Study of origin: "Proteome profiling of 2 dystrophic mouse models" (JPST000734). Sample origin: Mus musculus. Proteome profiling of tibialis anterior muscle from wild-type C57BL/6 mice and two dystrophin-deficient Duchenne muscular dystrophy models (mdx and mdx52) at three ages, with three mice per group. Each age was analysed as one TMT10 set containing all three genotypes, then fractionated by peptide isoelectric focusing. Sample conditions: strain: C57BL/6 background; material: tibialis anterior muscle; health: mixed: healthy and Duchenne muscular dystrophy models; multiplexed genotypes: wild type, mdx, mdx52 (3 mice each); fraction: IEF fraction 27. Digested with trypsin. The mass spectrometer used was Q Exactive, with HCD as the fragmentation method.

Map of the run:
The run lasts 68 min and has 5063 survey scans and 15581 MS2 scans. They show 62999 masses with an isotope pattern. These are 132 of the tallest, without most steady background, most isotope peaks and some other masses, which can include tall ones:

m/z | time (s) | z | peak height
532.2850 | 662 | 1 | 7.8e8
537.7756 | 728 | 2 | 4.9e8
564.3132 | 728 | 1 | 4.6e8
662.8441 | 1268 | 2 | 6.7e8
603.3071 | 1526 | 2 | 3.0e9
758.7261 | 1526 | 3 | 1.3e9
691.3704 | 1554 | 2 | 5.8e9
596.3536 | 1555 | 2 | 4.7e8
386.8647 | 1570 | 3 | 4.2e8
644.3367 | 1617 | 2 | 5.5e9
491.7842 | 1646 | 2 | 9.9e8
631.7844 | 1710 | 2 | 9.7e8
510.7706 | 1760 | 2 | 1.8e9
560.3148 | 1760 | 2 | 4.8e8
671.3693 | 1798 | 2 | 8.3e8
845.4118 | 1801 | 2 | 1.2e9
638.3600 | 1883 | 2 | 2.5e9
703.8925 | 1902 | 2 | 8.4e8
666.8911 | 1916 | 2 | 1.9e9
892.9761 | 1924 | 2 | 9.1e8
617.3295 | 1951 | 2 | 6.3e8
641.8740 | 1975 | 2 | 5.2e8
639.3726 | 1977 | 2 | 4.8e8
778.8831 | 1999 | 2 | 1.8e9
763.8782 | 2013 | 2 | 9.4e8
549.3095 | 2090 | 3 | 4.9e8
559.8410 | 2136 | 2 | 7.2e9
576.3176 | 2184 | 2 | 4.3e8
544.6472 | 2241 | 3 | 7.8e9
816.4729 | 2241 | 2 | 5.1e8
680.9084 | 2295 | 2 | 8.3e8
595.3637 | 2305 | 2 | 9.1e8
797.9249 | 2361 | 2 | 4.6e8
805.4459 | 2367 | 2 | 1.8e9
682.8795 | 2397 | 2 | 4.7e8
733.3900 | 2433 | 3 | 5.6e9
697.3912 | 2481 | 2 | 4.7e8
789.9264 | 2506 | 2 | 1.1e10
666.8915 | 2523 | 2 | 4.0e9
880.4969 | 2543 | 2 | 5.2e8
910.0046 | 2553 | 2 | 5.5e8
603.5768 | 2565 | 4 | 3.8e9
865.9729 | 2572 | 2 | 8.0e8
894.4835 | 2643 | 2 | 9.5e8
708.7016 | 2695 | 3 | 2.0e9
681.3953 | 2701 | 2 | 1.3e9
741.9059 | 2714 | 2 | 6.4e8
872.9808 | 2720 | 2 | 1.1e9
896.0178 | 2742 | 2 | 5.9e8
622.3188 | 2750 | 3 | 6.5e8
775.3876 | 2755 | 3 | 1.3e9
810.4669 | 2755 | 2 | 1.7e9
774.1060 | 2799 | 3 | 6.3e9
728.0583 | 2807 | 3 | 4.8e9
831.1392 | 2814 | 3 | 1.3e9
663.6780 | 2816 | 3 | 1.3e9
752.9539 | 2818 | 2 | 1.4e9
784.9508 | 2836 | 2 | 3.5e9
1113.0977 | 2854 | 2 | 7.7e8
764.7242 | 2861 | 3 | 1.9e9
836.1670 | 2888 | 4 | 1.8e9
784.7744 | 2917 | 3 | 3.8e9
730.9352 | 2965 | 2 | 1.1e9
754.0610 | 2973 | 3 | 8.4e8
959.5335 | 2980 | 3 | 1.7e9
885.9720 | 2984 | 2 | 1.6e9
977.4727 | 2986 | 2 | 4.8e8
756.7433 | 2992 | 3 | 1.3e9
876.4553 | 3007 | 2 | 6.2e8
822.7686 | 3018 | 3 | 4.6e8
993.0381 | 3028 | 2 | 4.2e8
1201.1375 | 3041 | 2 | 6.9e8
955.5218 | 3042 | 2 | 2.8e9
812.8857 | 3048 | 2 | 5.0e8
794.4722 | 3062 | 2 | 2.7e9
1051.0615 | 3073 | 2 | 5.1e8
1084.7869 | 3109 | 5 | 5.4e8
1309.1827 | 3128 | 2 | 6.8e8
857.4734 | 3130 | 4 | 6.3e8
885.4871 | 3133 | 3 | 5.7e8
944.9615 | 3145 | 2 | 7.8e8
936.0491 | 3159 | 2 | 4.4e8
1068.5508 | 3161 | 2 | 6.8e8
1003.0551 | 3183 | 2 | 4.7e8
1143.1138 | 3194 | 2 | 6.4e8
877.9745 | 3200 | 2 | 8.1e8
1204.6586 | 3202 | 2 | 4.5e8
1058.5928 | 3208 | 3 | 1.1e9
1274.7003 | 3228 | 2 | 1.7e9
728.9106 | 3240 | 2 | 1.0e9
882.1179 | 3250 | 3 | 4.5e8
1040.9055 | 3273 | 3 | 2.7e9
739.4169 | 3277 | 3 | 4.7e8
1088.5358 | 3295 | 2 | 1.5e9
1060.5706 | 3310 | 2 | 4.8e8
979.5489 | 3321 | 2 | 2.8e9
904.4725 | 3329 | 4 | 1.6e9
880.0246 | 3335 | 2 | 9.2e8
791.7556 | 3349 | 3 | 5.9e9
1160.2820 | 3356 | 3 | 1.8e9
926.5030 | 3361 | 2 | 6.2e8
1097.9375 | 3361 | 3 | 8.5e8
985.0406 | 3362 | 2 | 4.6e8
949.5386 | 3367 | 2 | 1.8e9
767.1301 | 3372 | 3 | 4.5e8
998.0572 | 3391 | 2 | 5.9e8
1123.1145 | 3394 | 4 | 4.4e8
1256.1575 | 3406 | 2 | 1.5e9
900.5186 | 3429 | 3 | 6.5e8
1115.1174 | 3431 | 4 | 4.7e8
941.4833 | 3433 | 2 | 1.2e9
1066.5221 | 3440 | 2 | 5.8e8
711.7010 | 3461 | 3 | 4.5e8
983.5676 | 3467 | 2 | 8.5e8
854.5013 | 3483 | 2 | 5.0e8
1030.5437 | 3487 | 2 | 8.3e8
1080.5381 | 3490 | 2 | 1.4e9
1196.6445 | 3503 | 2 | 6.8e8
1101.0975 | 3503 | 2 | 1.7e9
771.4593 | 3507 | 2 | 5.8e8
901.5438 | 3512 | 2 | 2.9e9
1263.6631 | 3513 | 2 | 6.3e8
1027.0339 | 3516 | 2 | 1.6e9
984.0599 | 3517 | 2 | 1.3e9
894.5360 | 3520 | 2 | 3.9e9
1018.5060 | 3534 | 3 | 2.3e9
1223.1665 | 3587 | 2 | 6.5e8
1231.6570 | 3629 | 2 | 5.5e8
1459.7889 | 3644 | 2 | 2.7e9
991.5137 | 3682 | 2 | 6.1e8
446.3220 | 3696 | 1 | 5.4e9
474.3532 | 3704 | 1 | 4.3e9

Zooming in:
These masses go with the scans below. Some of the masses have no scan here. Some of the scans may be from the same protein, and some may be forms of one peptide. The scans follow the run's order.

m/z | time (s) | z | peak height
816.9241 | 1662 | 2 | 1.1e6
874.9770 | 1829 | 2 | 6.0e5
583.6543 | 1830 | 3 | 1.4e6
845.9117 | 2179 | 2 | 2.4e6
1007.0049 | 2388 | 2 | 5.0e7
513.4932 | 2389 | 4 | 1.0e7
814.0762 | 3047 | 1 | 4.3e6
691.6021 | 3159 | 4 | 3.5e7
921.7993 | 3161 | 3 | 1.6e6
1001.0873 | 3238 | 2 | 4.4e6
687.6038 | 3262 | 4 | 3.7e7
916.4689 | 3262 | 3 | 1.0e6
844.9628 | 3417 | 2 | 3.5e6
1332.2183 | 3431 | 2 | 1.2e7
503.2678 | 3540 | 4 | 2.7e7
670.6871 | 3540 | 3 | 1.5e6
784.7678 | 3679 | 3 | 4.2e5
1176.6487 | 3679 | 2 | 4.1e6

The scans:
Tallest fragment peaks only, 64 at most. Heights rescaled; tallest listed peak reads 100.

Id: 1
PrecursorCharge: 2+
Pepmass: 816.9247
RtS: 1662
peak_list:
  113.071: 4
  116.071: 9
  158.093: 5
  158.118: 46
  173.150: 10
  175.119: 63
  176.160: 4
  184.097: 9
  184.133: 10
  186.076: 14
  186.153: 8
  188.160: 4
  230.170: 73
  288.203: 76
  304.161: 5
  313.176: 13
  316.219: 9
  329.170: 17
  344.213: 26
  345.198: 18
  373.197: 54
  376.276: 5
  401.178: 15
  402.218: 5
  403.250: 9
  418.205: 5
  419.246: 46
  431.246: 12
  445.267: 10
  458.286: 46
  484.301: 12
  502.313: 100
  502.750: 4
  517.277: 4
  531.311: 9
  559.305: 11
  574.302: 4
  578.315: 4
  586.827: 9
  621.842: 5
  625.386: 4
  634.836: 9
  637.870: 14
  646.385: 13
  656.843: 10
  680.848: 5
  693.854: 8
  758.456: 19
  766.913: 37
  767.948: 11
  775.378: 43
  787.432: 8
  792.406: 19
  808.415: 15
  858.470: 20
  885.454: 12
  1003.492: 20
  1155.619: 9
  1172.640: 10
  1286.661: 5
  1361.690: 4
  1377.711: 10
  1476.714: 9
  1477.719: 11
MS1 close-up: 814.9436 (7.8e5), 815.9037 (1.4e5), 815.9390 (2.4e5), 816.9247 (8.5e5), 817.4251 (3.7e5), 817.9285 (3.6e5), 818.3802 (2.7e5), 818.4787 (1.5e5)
Peptide call: [+229.1629]-NSQTDK[+100.0160]LVNER (90%)
Marked peaks: y1 = 175.119; y2 = 304.161; y3 = 418.205; y4 = 517.277; y6 = 858.470; b1 = 344.213; b2 = 431.246; b3 = 559.305; b5 = 775.378; b6 = 1003.492; y1-NH3 = 158.093; y3-NH3 = 401.178; a1 = 316.219; a2 = 403.250; a3 = 531.311; prec-NH3^2 = 808.415; intact tag = 230.170

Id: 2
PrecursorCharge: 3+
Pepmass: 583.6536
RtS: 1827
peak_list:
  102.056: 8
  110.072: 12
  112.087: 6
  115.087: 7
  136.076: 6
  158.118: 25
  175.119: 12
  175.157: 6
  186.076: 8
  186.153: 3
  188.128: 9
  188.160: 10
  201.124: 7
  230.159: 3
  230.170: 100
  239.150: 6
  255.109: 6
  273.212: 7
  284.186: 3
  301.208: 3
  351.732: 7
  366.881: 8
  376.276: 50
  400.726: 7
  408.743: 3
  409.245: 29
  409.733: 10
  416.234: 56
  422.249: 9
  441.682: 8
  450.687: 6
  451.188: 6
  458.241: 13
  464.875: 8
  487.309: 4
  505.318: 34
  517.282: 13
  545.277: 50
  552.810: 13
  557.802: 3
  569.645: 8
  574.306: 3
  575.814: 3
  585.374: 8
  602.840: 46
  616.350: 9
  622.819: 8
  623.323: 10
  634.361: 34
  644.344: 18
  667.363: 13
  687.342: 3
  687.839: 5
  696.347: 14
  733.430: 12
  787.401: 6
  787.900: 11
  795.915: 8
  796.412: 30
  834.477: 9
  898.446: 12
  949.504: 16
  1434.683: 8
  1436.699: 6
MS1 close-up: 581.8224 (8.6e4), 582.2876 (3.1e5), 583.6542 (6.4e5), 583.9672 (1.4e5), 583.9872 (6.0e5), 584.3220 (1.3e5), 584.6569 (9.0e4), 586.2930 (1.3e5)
Peptide call: [+229.1629]-ADEVRDTVEEK[+229.1629] (99%)
Marked peaks: y1 = 376.276; y2 = 505.318; y3 = 634.361; y4 = 733.430; y5 = 834.477; y6 = 949.504; y8^2 = 602.840; y9^2 = 667.363; b1 = 301.208; b2 = 416.234; b3 = 545.277; b4 = 644.344; b5^2 = 400.726; b6^2 = 458.241; b9^2 = 622.819; b10^2 = 687.342; y2-H2O = 487.309; y3-H2O = 616.350; b6-NH3 = 898.446; a1 = 273.212; a3 = 517.282; int TV = 201.124; imm(E) = 102.056; imm(R-NH3) = 112.087; intact tag = 230.170; b9^2 iso1 = 623.323; b10^2 iso1 = 687.839

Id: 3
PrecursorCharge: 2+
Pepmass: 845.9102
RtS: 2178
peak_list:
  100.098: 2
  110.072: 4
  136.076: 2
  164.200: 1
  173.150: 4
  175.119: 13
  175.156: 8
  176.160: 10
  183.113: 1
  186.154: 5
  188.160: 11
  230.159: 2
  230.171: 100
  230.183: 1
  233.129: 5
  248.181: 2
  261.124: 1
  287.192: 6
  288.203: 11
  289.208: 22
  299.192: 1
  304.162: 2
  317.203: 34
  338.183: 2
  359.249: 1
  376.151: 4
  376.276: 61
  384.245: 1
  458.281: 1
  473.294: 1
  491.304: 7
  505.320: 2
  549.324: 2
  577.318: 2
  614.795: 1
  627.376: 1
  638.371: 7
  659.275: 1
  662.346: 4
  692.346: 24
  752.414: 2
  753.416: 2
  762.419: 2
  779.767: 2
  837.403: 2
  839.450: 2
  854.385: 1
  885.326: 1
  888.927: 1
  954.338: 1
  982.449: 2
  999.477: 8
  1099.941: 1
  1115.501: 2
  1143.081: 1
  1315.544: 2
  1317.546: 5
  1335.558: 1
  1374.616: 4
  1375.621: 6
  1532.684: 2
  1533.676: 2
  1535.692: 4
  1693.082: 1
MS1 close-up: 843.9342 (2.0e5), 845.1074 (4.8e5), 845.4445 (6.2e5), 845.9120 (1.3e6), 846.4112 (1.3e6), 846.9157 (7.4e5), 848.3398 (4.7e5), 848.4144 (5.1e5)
Peptide call: [+229.1629]-SPYDC[+57.0215]SNFDK[+229.1629] (99%)
Marked peaks: y1 = 376.276; y2 = 491.304; y3 = 638.371; y4 = 752.414; y5 = 839.450; y6 = 999.477; y9 = 1374.616; b1 = 317.203; b3 = 577.318; b4 = 692.346; b9 = 1315.544; y1-NH3 = 359.249; y2-H2O = 473.294; y6-NH3 = 982.449; a1 = 289.208; a3 = 549.324; prec-NH3^2 = 837.403; int PY-CO = 233.129; int PY = 261.124; int PYD = 376.151; imm(Y) = 136.076; intact tag = 230.171; y9 iso1 = 1375.621

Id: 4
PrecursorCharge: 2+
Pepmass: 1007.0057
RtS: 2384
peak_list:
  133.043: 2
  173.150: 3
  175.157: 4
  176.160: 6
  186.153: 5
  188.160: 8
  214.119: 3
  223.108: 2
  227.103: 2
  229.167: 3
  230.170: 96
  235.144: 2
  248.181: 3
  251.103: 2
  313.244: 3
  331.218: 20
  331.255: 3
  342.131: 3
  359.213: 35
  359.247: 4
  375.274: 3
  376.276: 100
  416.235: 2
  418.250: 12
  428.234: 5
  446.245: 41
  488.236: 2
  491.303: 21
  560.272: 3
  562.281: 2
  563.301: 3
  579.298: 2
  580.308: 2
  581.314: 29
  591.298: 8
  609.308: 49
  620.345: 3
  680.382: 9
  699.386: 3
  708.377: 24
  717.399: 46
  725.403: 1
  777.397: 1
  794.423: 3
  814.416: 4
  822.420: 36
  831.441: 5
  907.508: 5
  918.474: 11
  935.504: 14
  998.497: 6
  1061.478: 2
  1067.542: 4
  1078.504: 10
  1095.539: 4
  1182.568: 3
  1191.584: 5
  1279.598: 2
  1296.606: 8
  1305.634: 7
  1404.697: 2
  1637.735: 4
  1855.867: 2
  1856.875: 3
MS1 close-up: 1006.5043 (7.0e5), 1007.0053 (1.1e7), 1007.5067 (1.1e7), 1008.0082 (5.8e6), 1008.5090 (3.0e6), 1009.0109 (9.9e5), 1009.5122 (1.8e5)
Peptide call: [+229.1629]-ESYVNLC[+57.0215]SNPEDK[+229.1629] (99%)
Marked peaks: y1 = 376.276; y2 = 491.303; y3 = 620.345; y4 = 717.399; y5 = 831.441; y6 = 918.474; y7 = 1078.504; y8 = 1191.584; y9 = 1305.634; y10 = 1404.697; b1 = 359.213; b2 = 446.245; b3 = 609.308; b4 = 708.377; b5 = 822.420; b6 = 935.504; b7 = 1095.539; b8 = 1182.568; b9 = 1296.606; b12 = 1637.735; y1-NH3 = 359.247; y4-H2O = 699.386; y5-NH3 = 814.416; y7-NH3 = 1061.478; b2-H2O = 428.234; b3-H2O = 591.298; a1 = 331.218; a2 = 418.250; a3 = 581.314; a4 = 680.382; a5 = 794.423; a6 = 907.508; a7 = 1067.542; prec-NH3^2 = 998.497; int VN = 214.119; int SY-CO = 223.108; int PE = 227.103; int SY = 251.103; int PED = 342.131; imm(C(cam)) = 133.043; intact tag = 230.170

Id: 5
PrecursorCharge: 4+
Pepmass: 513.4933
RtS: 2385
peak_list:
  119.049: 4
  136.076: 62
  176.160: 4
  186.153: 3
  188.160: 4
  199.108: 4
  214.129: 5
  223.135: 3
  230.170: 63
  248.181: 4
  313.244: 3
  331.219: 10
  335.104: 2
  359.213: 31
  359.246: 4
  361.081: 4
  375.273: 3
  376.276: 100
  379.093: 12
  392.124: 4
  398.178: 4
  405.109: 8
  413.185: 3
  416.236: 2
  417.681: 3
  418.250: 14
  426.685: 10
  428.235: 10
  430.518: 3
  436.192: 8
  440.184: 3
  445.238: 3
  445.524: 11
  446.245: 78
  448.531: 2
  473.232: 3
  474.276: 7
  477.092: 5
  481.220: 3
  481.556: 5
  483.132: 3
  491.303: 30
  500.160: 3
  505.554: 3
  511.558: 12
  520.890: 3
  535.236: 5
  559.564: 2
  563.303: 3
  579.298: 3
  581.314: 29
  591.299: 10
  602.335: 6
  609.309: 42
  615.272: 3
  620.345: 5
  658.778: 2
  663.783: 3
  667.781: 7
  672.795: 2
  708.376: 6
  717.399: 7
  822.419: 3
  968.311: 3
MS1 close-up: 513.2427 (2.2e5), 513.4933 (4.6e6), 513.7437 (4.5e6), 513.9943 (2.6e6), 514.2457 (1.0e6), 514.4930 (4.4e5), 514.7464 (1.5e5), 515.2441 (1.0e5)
Peptide call: none found

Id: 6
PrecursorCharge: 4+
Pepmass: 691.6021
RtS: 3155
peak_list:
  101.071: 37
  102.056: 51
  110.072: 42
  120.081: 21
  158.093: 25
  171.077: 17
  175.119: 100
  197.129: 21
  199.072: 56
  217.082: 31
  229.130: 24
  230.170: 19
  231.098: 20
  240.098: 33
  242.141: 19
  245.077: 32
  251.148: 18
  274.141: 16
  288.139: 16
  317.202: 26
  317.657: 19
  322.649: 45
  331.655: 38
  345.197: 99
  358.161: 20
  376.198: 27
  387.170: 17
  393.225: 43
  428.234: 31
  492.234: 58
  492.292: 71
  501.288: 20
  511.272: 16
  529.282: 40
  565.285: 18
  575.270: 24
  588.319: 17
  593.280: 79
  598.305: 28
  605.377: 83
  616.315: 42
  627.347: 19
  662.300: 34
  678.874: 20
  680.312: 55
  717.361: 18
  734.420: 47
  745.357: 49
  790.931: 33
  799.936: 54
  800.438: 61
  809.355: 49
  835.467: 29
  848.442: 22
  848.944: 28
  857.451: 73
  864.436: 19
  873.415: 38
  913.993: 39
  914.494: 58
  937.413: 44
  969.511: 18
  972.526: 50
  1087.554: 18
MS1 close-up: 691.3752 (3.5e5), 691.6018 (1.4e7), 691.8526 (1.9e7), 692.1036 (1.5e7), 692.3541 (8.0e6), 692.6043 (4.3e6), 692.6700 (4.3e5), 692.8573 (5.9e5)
Peptide call: [+229.1629]-DM[+15.9949]TSEQLDEILRDHTEIVFAR (99%)
Marked peaks: y1 = 175.119; y3 = 393.225; y4 = 492.292; y5 = 605.377; y6 = 734.420; y7 = 835.467; y8 = 972.526; y9 = 1087.554; y11^2 = 678.874; y13^2 = 799.936; y14^2 = 857.451; y15^2 = 913.993; b1 = 345.197; b2 = 492.234; b3 = 593.280; b4 = 680.312; b5 = 809.355; b6 = 937.413; y1-NH3 = 158.093; y2-NH3 = 229.130; y3-NH3 = 376.198; y13-H2O^2 = 790.931; y14-H2O^2 = 848.442; y14-NH3^2 = 848.944; y16-NH3^2 = 969.511; b2-CH4SO = 428.234; b3-CH4SO = 529.282; b3-H2O = 575.270; b4-CH4SO = 616.315; b4-H2O = 662.300; b5-CH4SO = 745.357; b6-CH4SO = 873.415; a1 = 317.202; a3 = 565.285; int SE-H2O = 199.072; int SE = 217.082; int TE = 231.098; int DE = 245.077; int LDE = 358.161; imm(Q) = 101.071; imm(E) = 102.056; imm(H) = 110.072; imm(F) = 120.081; intact tag = 230.170; y13^2 iso1 = 800.438; y15^2 iso1 = 914.494

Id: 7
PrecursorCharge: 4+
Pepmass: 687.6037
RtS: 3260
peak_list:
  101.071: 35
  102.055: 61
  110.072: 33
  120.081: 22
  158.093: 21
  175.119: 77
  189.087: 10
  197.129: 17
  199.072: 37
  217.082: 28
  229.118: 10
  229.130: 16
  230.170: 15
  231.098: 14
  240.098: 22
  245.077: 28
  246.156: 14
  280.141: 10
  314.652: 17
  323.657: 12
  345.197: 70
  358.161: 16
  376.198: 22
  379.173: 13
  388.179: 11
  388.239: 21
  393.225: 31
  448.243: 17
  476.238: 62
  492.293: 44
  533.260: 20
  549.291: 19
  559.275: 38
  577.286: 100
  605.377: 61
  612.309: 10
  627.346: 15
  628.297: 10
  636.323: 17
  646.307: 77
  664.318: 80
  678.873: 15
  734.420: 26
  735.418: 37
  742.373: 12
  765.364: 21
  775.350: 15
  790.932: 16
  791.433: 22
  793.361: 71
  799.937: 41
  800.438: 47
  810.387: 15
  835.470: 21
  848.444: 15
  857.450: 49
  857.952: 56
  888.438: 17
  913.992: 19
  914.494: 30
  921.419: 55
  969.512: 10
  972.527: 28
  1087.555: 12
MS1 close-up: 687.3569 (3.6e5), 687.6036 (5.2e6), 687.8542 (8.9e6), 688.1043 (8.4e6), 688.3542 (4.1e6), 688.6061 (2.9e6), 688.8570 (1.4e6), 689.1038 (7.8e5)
Relative to scan 6, the neutral mass is about 15.99 Da lighter. Shared peaks include that scan's y6, y7, y8, y9, y11^2, y13^2, y14^2 and y15^2. Shifted by that mass: that scan's b2 to 476.238, b3 to 577.286, b4 to 664.318, b5 to 793.361, b6 to 921.419.
Peptide call: [+229.1629]-DMTSEQLDEILRDHTEIVFAR (99%)
Marked peaks: y1 = 175.119; y2 = 246.156; y3 = 393.225; y4 = 492.293; y5 = 605.377; y6 = 734.420; y7 = 835.470; y8 = 972.527; y9 = 1087.555; y11^2 = 678.873; y12^2 = 735.418; y13^2 = 799.937; y14^2 = 857.450; y15^2 = 913.992; b1 = 345.197; b2 = 476.238; b3 = 577.286; b4 = 664.318; b5 = 793.361; b6 = 921.419; b13^2 = 888.438; y1-NH3 = 158.093; y2-NH3 = 229.130; y3-NH3 = 376.198; y13-H2O^2 = 790.932; y14-H2O^2 = 848.444; y16-NH3^2 = 969.512; b3-H2O = 559.275; b4-H2O = 646.307; b5-H2O = 775.350; a2 = 448.243; a3 = 549.291; a4 = 636.323; a5 = 765.364; int TS = 189.087; int SE-H2O = 199.072; int SE = 217.082; int LD = 229.118; int TE = 231.098; int DE = 245.077; int LDE = 358.161; imm(Q) = 101.071; imm(E) = 102.055; imm(H) = 110.072; imm(F) = 120.081; intact tag = 230.170; y13-H2O^2 iso1 = 791.433; y13^2 iso1 = 800.438; y14^2 iso1 = 857.952; y15^2 iso1 = 914.494

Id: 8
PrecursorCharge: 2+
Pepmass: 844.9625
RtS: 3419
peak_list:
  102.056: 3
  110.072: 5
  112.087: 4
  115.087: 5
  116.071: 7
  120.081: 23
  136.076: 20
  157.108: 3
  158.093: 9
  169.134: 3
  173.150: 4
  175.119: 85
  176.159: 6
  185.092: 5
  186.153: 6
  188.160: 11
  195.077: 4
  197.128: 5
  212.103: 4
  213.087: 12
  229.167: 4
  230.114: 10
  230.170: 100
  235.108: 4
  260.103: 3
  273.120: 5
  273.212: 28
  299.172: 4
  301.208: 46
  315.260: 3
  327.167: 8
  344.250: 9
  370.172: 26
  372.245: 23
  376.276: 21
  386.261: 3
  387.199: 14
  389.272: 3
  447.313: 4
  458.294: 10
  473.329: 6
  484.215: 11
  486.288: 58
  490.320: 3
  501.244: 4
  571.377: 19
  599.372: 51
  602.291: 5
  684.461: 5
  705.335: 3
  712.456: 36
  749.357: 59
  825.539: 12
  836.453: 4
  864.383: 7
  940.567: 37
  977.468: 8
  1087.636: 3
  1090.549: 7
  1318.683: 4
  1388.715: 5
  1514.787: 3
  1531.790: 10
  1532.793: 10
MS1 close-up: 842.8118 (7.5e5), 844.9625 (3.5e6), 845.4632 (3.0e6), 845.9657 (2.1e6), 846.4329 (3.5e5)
Peptide call: [+229.1629]-AANLLLDFTNPDR (99%)
Marked peaks: y1 = 175.119; y3 = 387.199; y4 = 501.244; y5 = 602.291; y6 = 749.357; y7 = 864.383; y8 = 977.468; y9 = 1090.549; y12 = 1388.715; b1 = 301.208; b2 = 372.245; b3 = 486.288; b4 = 599.372; b5 = 712.456; b6 = 825.539; b7 = 940.567; b8 = 1087.636; y1-H2O = 157.108; y1-NH3 = 158.093; y2-NH3 = 273.120; y3-NH3 = 370.172; y4-NH3 = 484.215; a1 = 273.212; a2 = 344.250; a3 = 458.294; a4 = 571.377; a5 = 684.461; prec-NH3^2 = 836.453; int PD-CO = 185.092; int NP = 212.103; int PD = 213.087; int ANL = 299.172; imm(R-NH3) = 112.087; imm(F) = 120.081; intact tag = 230.170

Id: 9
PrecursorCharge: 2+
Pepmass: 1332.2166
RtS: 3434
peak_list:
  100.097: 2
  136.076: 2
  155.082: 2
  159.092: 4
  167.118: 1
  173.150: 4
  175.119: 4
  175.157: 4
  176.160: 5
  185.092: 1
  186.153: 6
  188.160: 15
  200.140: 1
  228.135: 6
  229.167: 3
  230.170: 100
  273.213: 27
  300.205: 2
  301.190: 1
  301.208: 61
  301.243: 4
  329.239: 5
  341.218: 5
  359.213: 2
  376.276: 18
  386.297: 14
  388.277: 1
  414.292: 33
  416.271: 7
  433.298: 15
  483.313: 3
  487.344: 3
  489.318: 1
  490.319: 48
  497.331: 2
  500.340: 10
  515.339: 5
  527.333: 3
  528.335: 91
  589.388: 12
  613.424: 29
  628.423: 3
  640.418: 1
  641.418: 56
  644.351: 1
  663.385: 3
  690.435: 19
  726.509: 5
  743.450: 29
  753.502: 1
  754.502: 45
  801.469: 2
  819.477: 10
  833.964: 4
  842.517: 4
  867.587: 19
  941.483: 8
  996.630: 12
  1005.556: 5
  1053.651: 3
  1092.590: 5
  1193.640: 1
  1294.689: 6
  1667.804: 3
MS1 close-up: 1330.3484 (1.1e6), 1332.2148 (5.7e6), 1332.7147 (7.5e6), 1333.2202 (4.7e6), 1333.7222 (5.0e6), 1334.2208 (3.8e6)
Peptide call: [+229.1629]-AINILLEGNSDTTSWETVGGK[+229.1629] (99%)
Marked peaks: y1 = 376.276; y2 = 433.298; y3 = 490.319; y4 = 589.388; y5 = 690.435; y6 = 819.477; y7 = 1005.556; y8 = 1092.590; y9 = 1193.640; y10 = 1294.689; y14 = 1667.804; b1 = 301.208; b2 = 414.292; b3 = 528.335; b4 = 641.418; b5 = 754.502; b6 = 867.587; b7 = 996.630; b8 = 1053.651; y2-NH3 = 416.271; y6-H2O = 801.469; a1 = 273.213; a2 = 386.297; a3 = 500.340; a4 = 613.424; a5 = 726.509; int IN-CO = 200.140; int IN = 228.135; int INI = 341.218; imm(W) = 159.092; intact tag = 230.170

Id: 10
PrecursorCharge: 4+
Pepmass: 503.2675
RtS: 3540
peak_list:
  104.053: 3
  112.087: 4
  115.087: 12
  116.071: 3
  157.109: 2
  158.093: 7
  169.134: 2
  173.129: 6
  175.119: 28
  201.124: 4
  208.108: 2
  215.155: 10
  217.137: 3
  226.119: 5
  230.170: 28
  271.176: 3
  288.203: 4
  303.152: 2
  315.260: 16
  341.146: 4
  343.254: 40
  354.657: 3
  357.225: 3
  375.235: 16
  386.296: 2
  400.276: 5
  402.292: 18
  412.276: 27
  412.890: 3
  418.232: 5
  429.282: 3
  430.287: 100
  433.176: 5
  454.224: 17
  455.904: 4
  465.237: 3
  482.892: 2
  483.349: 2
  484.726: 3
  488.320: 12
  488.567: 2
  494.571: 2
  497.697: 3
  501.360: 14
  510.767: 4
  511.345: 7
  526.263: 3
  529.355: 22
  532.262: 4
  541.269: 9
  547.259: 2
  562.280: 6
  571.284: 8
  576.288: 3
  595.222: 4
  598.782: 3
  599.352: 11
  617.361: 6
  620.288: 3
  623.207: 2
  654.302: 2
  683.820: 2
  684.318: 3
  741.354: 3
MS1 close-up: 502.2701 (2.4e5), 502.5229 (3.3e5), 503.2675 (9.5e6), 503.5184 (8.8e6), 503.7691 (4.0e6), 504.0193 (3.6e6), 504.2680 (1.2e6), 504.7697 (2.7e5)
Peptide call: [+229.1629]-LSVPQDLMIEELSLR with a calcium ion in place of two protons (+37.947 Da) (unlocalised) (90%)
Marked peaks: y1 = 175.119; y2 = 288.203; y3 = 375.235; y4 = 488.320; y5 = 617.361; y12^2 = 741.354; b1 = 343.254; b2 = 430.287; b3 = 529.355; y1-H2O = 157.109; y1-NH3 = 158.093; y2-NH3 = 271.176; y3-H2O = 357.225; y5-H2O = 599.352; y10-NH3^2 = 620.288; y11-H2O^2 = 683.820; y11-NH3^2 = 684.318; b2-H2O = 412.276; b3-H2O = 511.345; a1 = 315.260; a2 = 402.292; a3 = 501.360; int LS-CO = 173.129; int LS = 201.124; int PQ = 226.119; imm(M) = 104.053; imm(R-NH3) = 112.087; intact tag = 230.170

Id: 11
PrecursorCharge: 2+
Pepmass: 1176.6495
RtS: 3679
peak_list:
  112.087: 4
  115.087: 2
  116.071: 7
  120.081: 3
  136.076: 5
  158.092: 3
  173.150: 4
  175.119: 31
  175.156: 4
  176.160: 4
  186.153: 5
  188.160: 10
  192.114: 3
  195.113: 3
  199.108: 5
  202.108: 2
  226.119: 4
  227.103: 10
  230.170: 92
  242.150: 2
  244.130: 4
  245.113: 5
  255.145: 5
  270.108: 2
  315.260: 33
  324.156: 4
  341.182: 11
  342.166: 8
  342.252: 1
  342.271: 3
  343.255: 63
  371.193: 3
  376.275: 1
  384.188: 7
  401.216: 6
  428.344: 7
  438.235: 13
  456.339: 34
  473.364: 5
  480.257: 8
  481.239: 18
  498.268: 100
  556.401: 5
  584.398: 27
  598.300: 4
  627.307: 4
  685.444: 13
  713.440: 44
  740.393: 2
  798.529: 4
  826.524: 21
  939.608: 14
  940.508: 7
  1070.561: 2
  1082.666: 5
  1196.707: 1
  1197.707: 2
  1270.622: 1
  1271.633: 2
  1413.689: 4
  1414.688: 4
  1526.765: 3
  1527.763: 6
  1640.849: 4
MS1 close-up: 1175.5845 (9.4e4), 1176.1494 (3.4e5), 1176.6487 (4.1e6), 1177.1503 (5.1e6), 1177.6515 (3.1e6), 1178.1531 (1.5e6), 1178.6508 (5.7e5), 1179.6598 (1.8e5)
Peptide call: [+229.1629]-LLQEILE[+14.0157]NSESLLEPPER (90%)
Marked peaks: y1 = 175.119; y3 = 401.216; y4 = 498.268; y5 = 627.307; y6 = 740.393; y8 = 940.508; y11 = 1270.622; y12 = 1413.689; y13 = 1526.765; b1 = 343.255; b2 = 456.339; b3 = 584.398; b4 = 713.440; b5 = 826.524; b6 = 939.608; b7 = 1082.666; b8 = 1196.707; y1-NH3 = 158.092; y3-NH3 = 384.188; y4-H2O = 480.257; y4-NH3 = 481.239; a1 = 315.260; a2 = 428.344; a3 = 556.401; a4 = 685.444; a5 = 798.529; int PP = 195.113; int EP-CO = 199.108; int EP = 227.103; int LQ = 242.150; int EPP = 324.156; int LQE = 371.193; imm(R-NH3) = 112.087; intact tag = 230.170; b8 iso1 = 1197.707; y11 iso1 = 1271.633; y12 iso1 = 1414.688

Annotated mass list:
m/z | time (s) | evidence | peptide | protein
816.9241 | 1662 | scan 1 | [+229.1629]-NSQTDK[+100.0160]LVNER | Atp1a2
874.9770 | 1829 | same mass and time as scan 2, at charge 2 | [+229.1629]-ADEVRDTVEEK[+229.1629] | Brap
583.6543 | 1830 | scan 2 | [+229.1629]-ADEVRDTVEEK[+229.1629] | Brap
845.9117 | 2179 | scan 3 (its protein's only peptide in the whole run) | [+229.1629]-SPYDC[+57.0215]SNFDK[+229.1629] | Prkcq (rests on one peptide)
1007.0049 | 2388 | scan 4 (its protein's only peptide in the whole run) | [+229.1629]-ESYVNLC[+57.0215]SNPEDK[+229.1629] | Cul5 (rests on one peptide)
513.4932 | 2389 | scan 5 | unknown | -
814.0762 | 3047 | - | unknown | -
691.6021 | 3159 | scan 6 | [+229.1629]-DM[+15.9949]TSEQLDEILRDHTEIVFAR | Atp1a2
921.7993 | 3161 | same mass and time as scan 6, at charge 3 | [+229.1629]-DM[+15.9949]TSEQLDEILRDHTEIVFAR | Atp1a2
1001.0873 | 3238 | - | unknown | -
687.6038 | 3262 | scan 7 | [+229.1629]-DMTSEQLDEILRDHTEIVFAR | Atp1a2
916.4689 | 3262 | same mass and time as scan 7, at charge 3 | [+229.1629]-DMTSEQLDEILRDHTEIVFAR | Atp1a2
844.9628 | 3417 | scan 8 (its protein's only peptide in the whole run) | [+229.1629]-AANLLLDFTNPDR | Vrk2 (rests on one peptide)
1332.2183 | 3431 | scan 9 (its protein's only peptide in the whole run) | [+229.1629]-AINILLEGNSDTTSWETVGGK[+229.1629] | Ubap2 (rests on one peptide)
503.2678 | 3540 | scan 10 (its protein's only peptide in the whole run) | [+229.1629]-LSVPQDLMIEELSLR plus a calcium ion in place of two protons (+37.947 Da), site not determined | Myoz3 (rests on one peptide)
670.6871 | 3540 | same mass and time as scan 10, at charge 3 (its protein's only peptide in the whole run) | [+229.1629]-LSVPQDLMIEELSLR and a calcium ion in place of two protons (+37.947 Da), position not fixed by the fragments | Myoz3 (rests on one peptide)
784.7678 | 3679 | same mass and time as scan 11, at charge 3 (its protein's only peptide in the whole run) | [+229.1629]-LLQEILE[+14.0157]NSESLLEPPER | Jph2 (rests on one peptide)
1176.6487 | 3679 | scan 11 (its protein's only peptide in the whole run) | [+229.1629]-LLQEILE[+14.0157]NSESLLEPPER | Jph2 (rests on one peptide)

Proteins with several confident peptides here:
- Scans 1, 6 and 7: 2 peptides of Sodium/potassium-transporting ATPase subunit alpha-2 (Atp1a2, Q6PIE5). These scans cover residues 669-689 and 835-845 of its 1020 residues.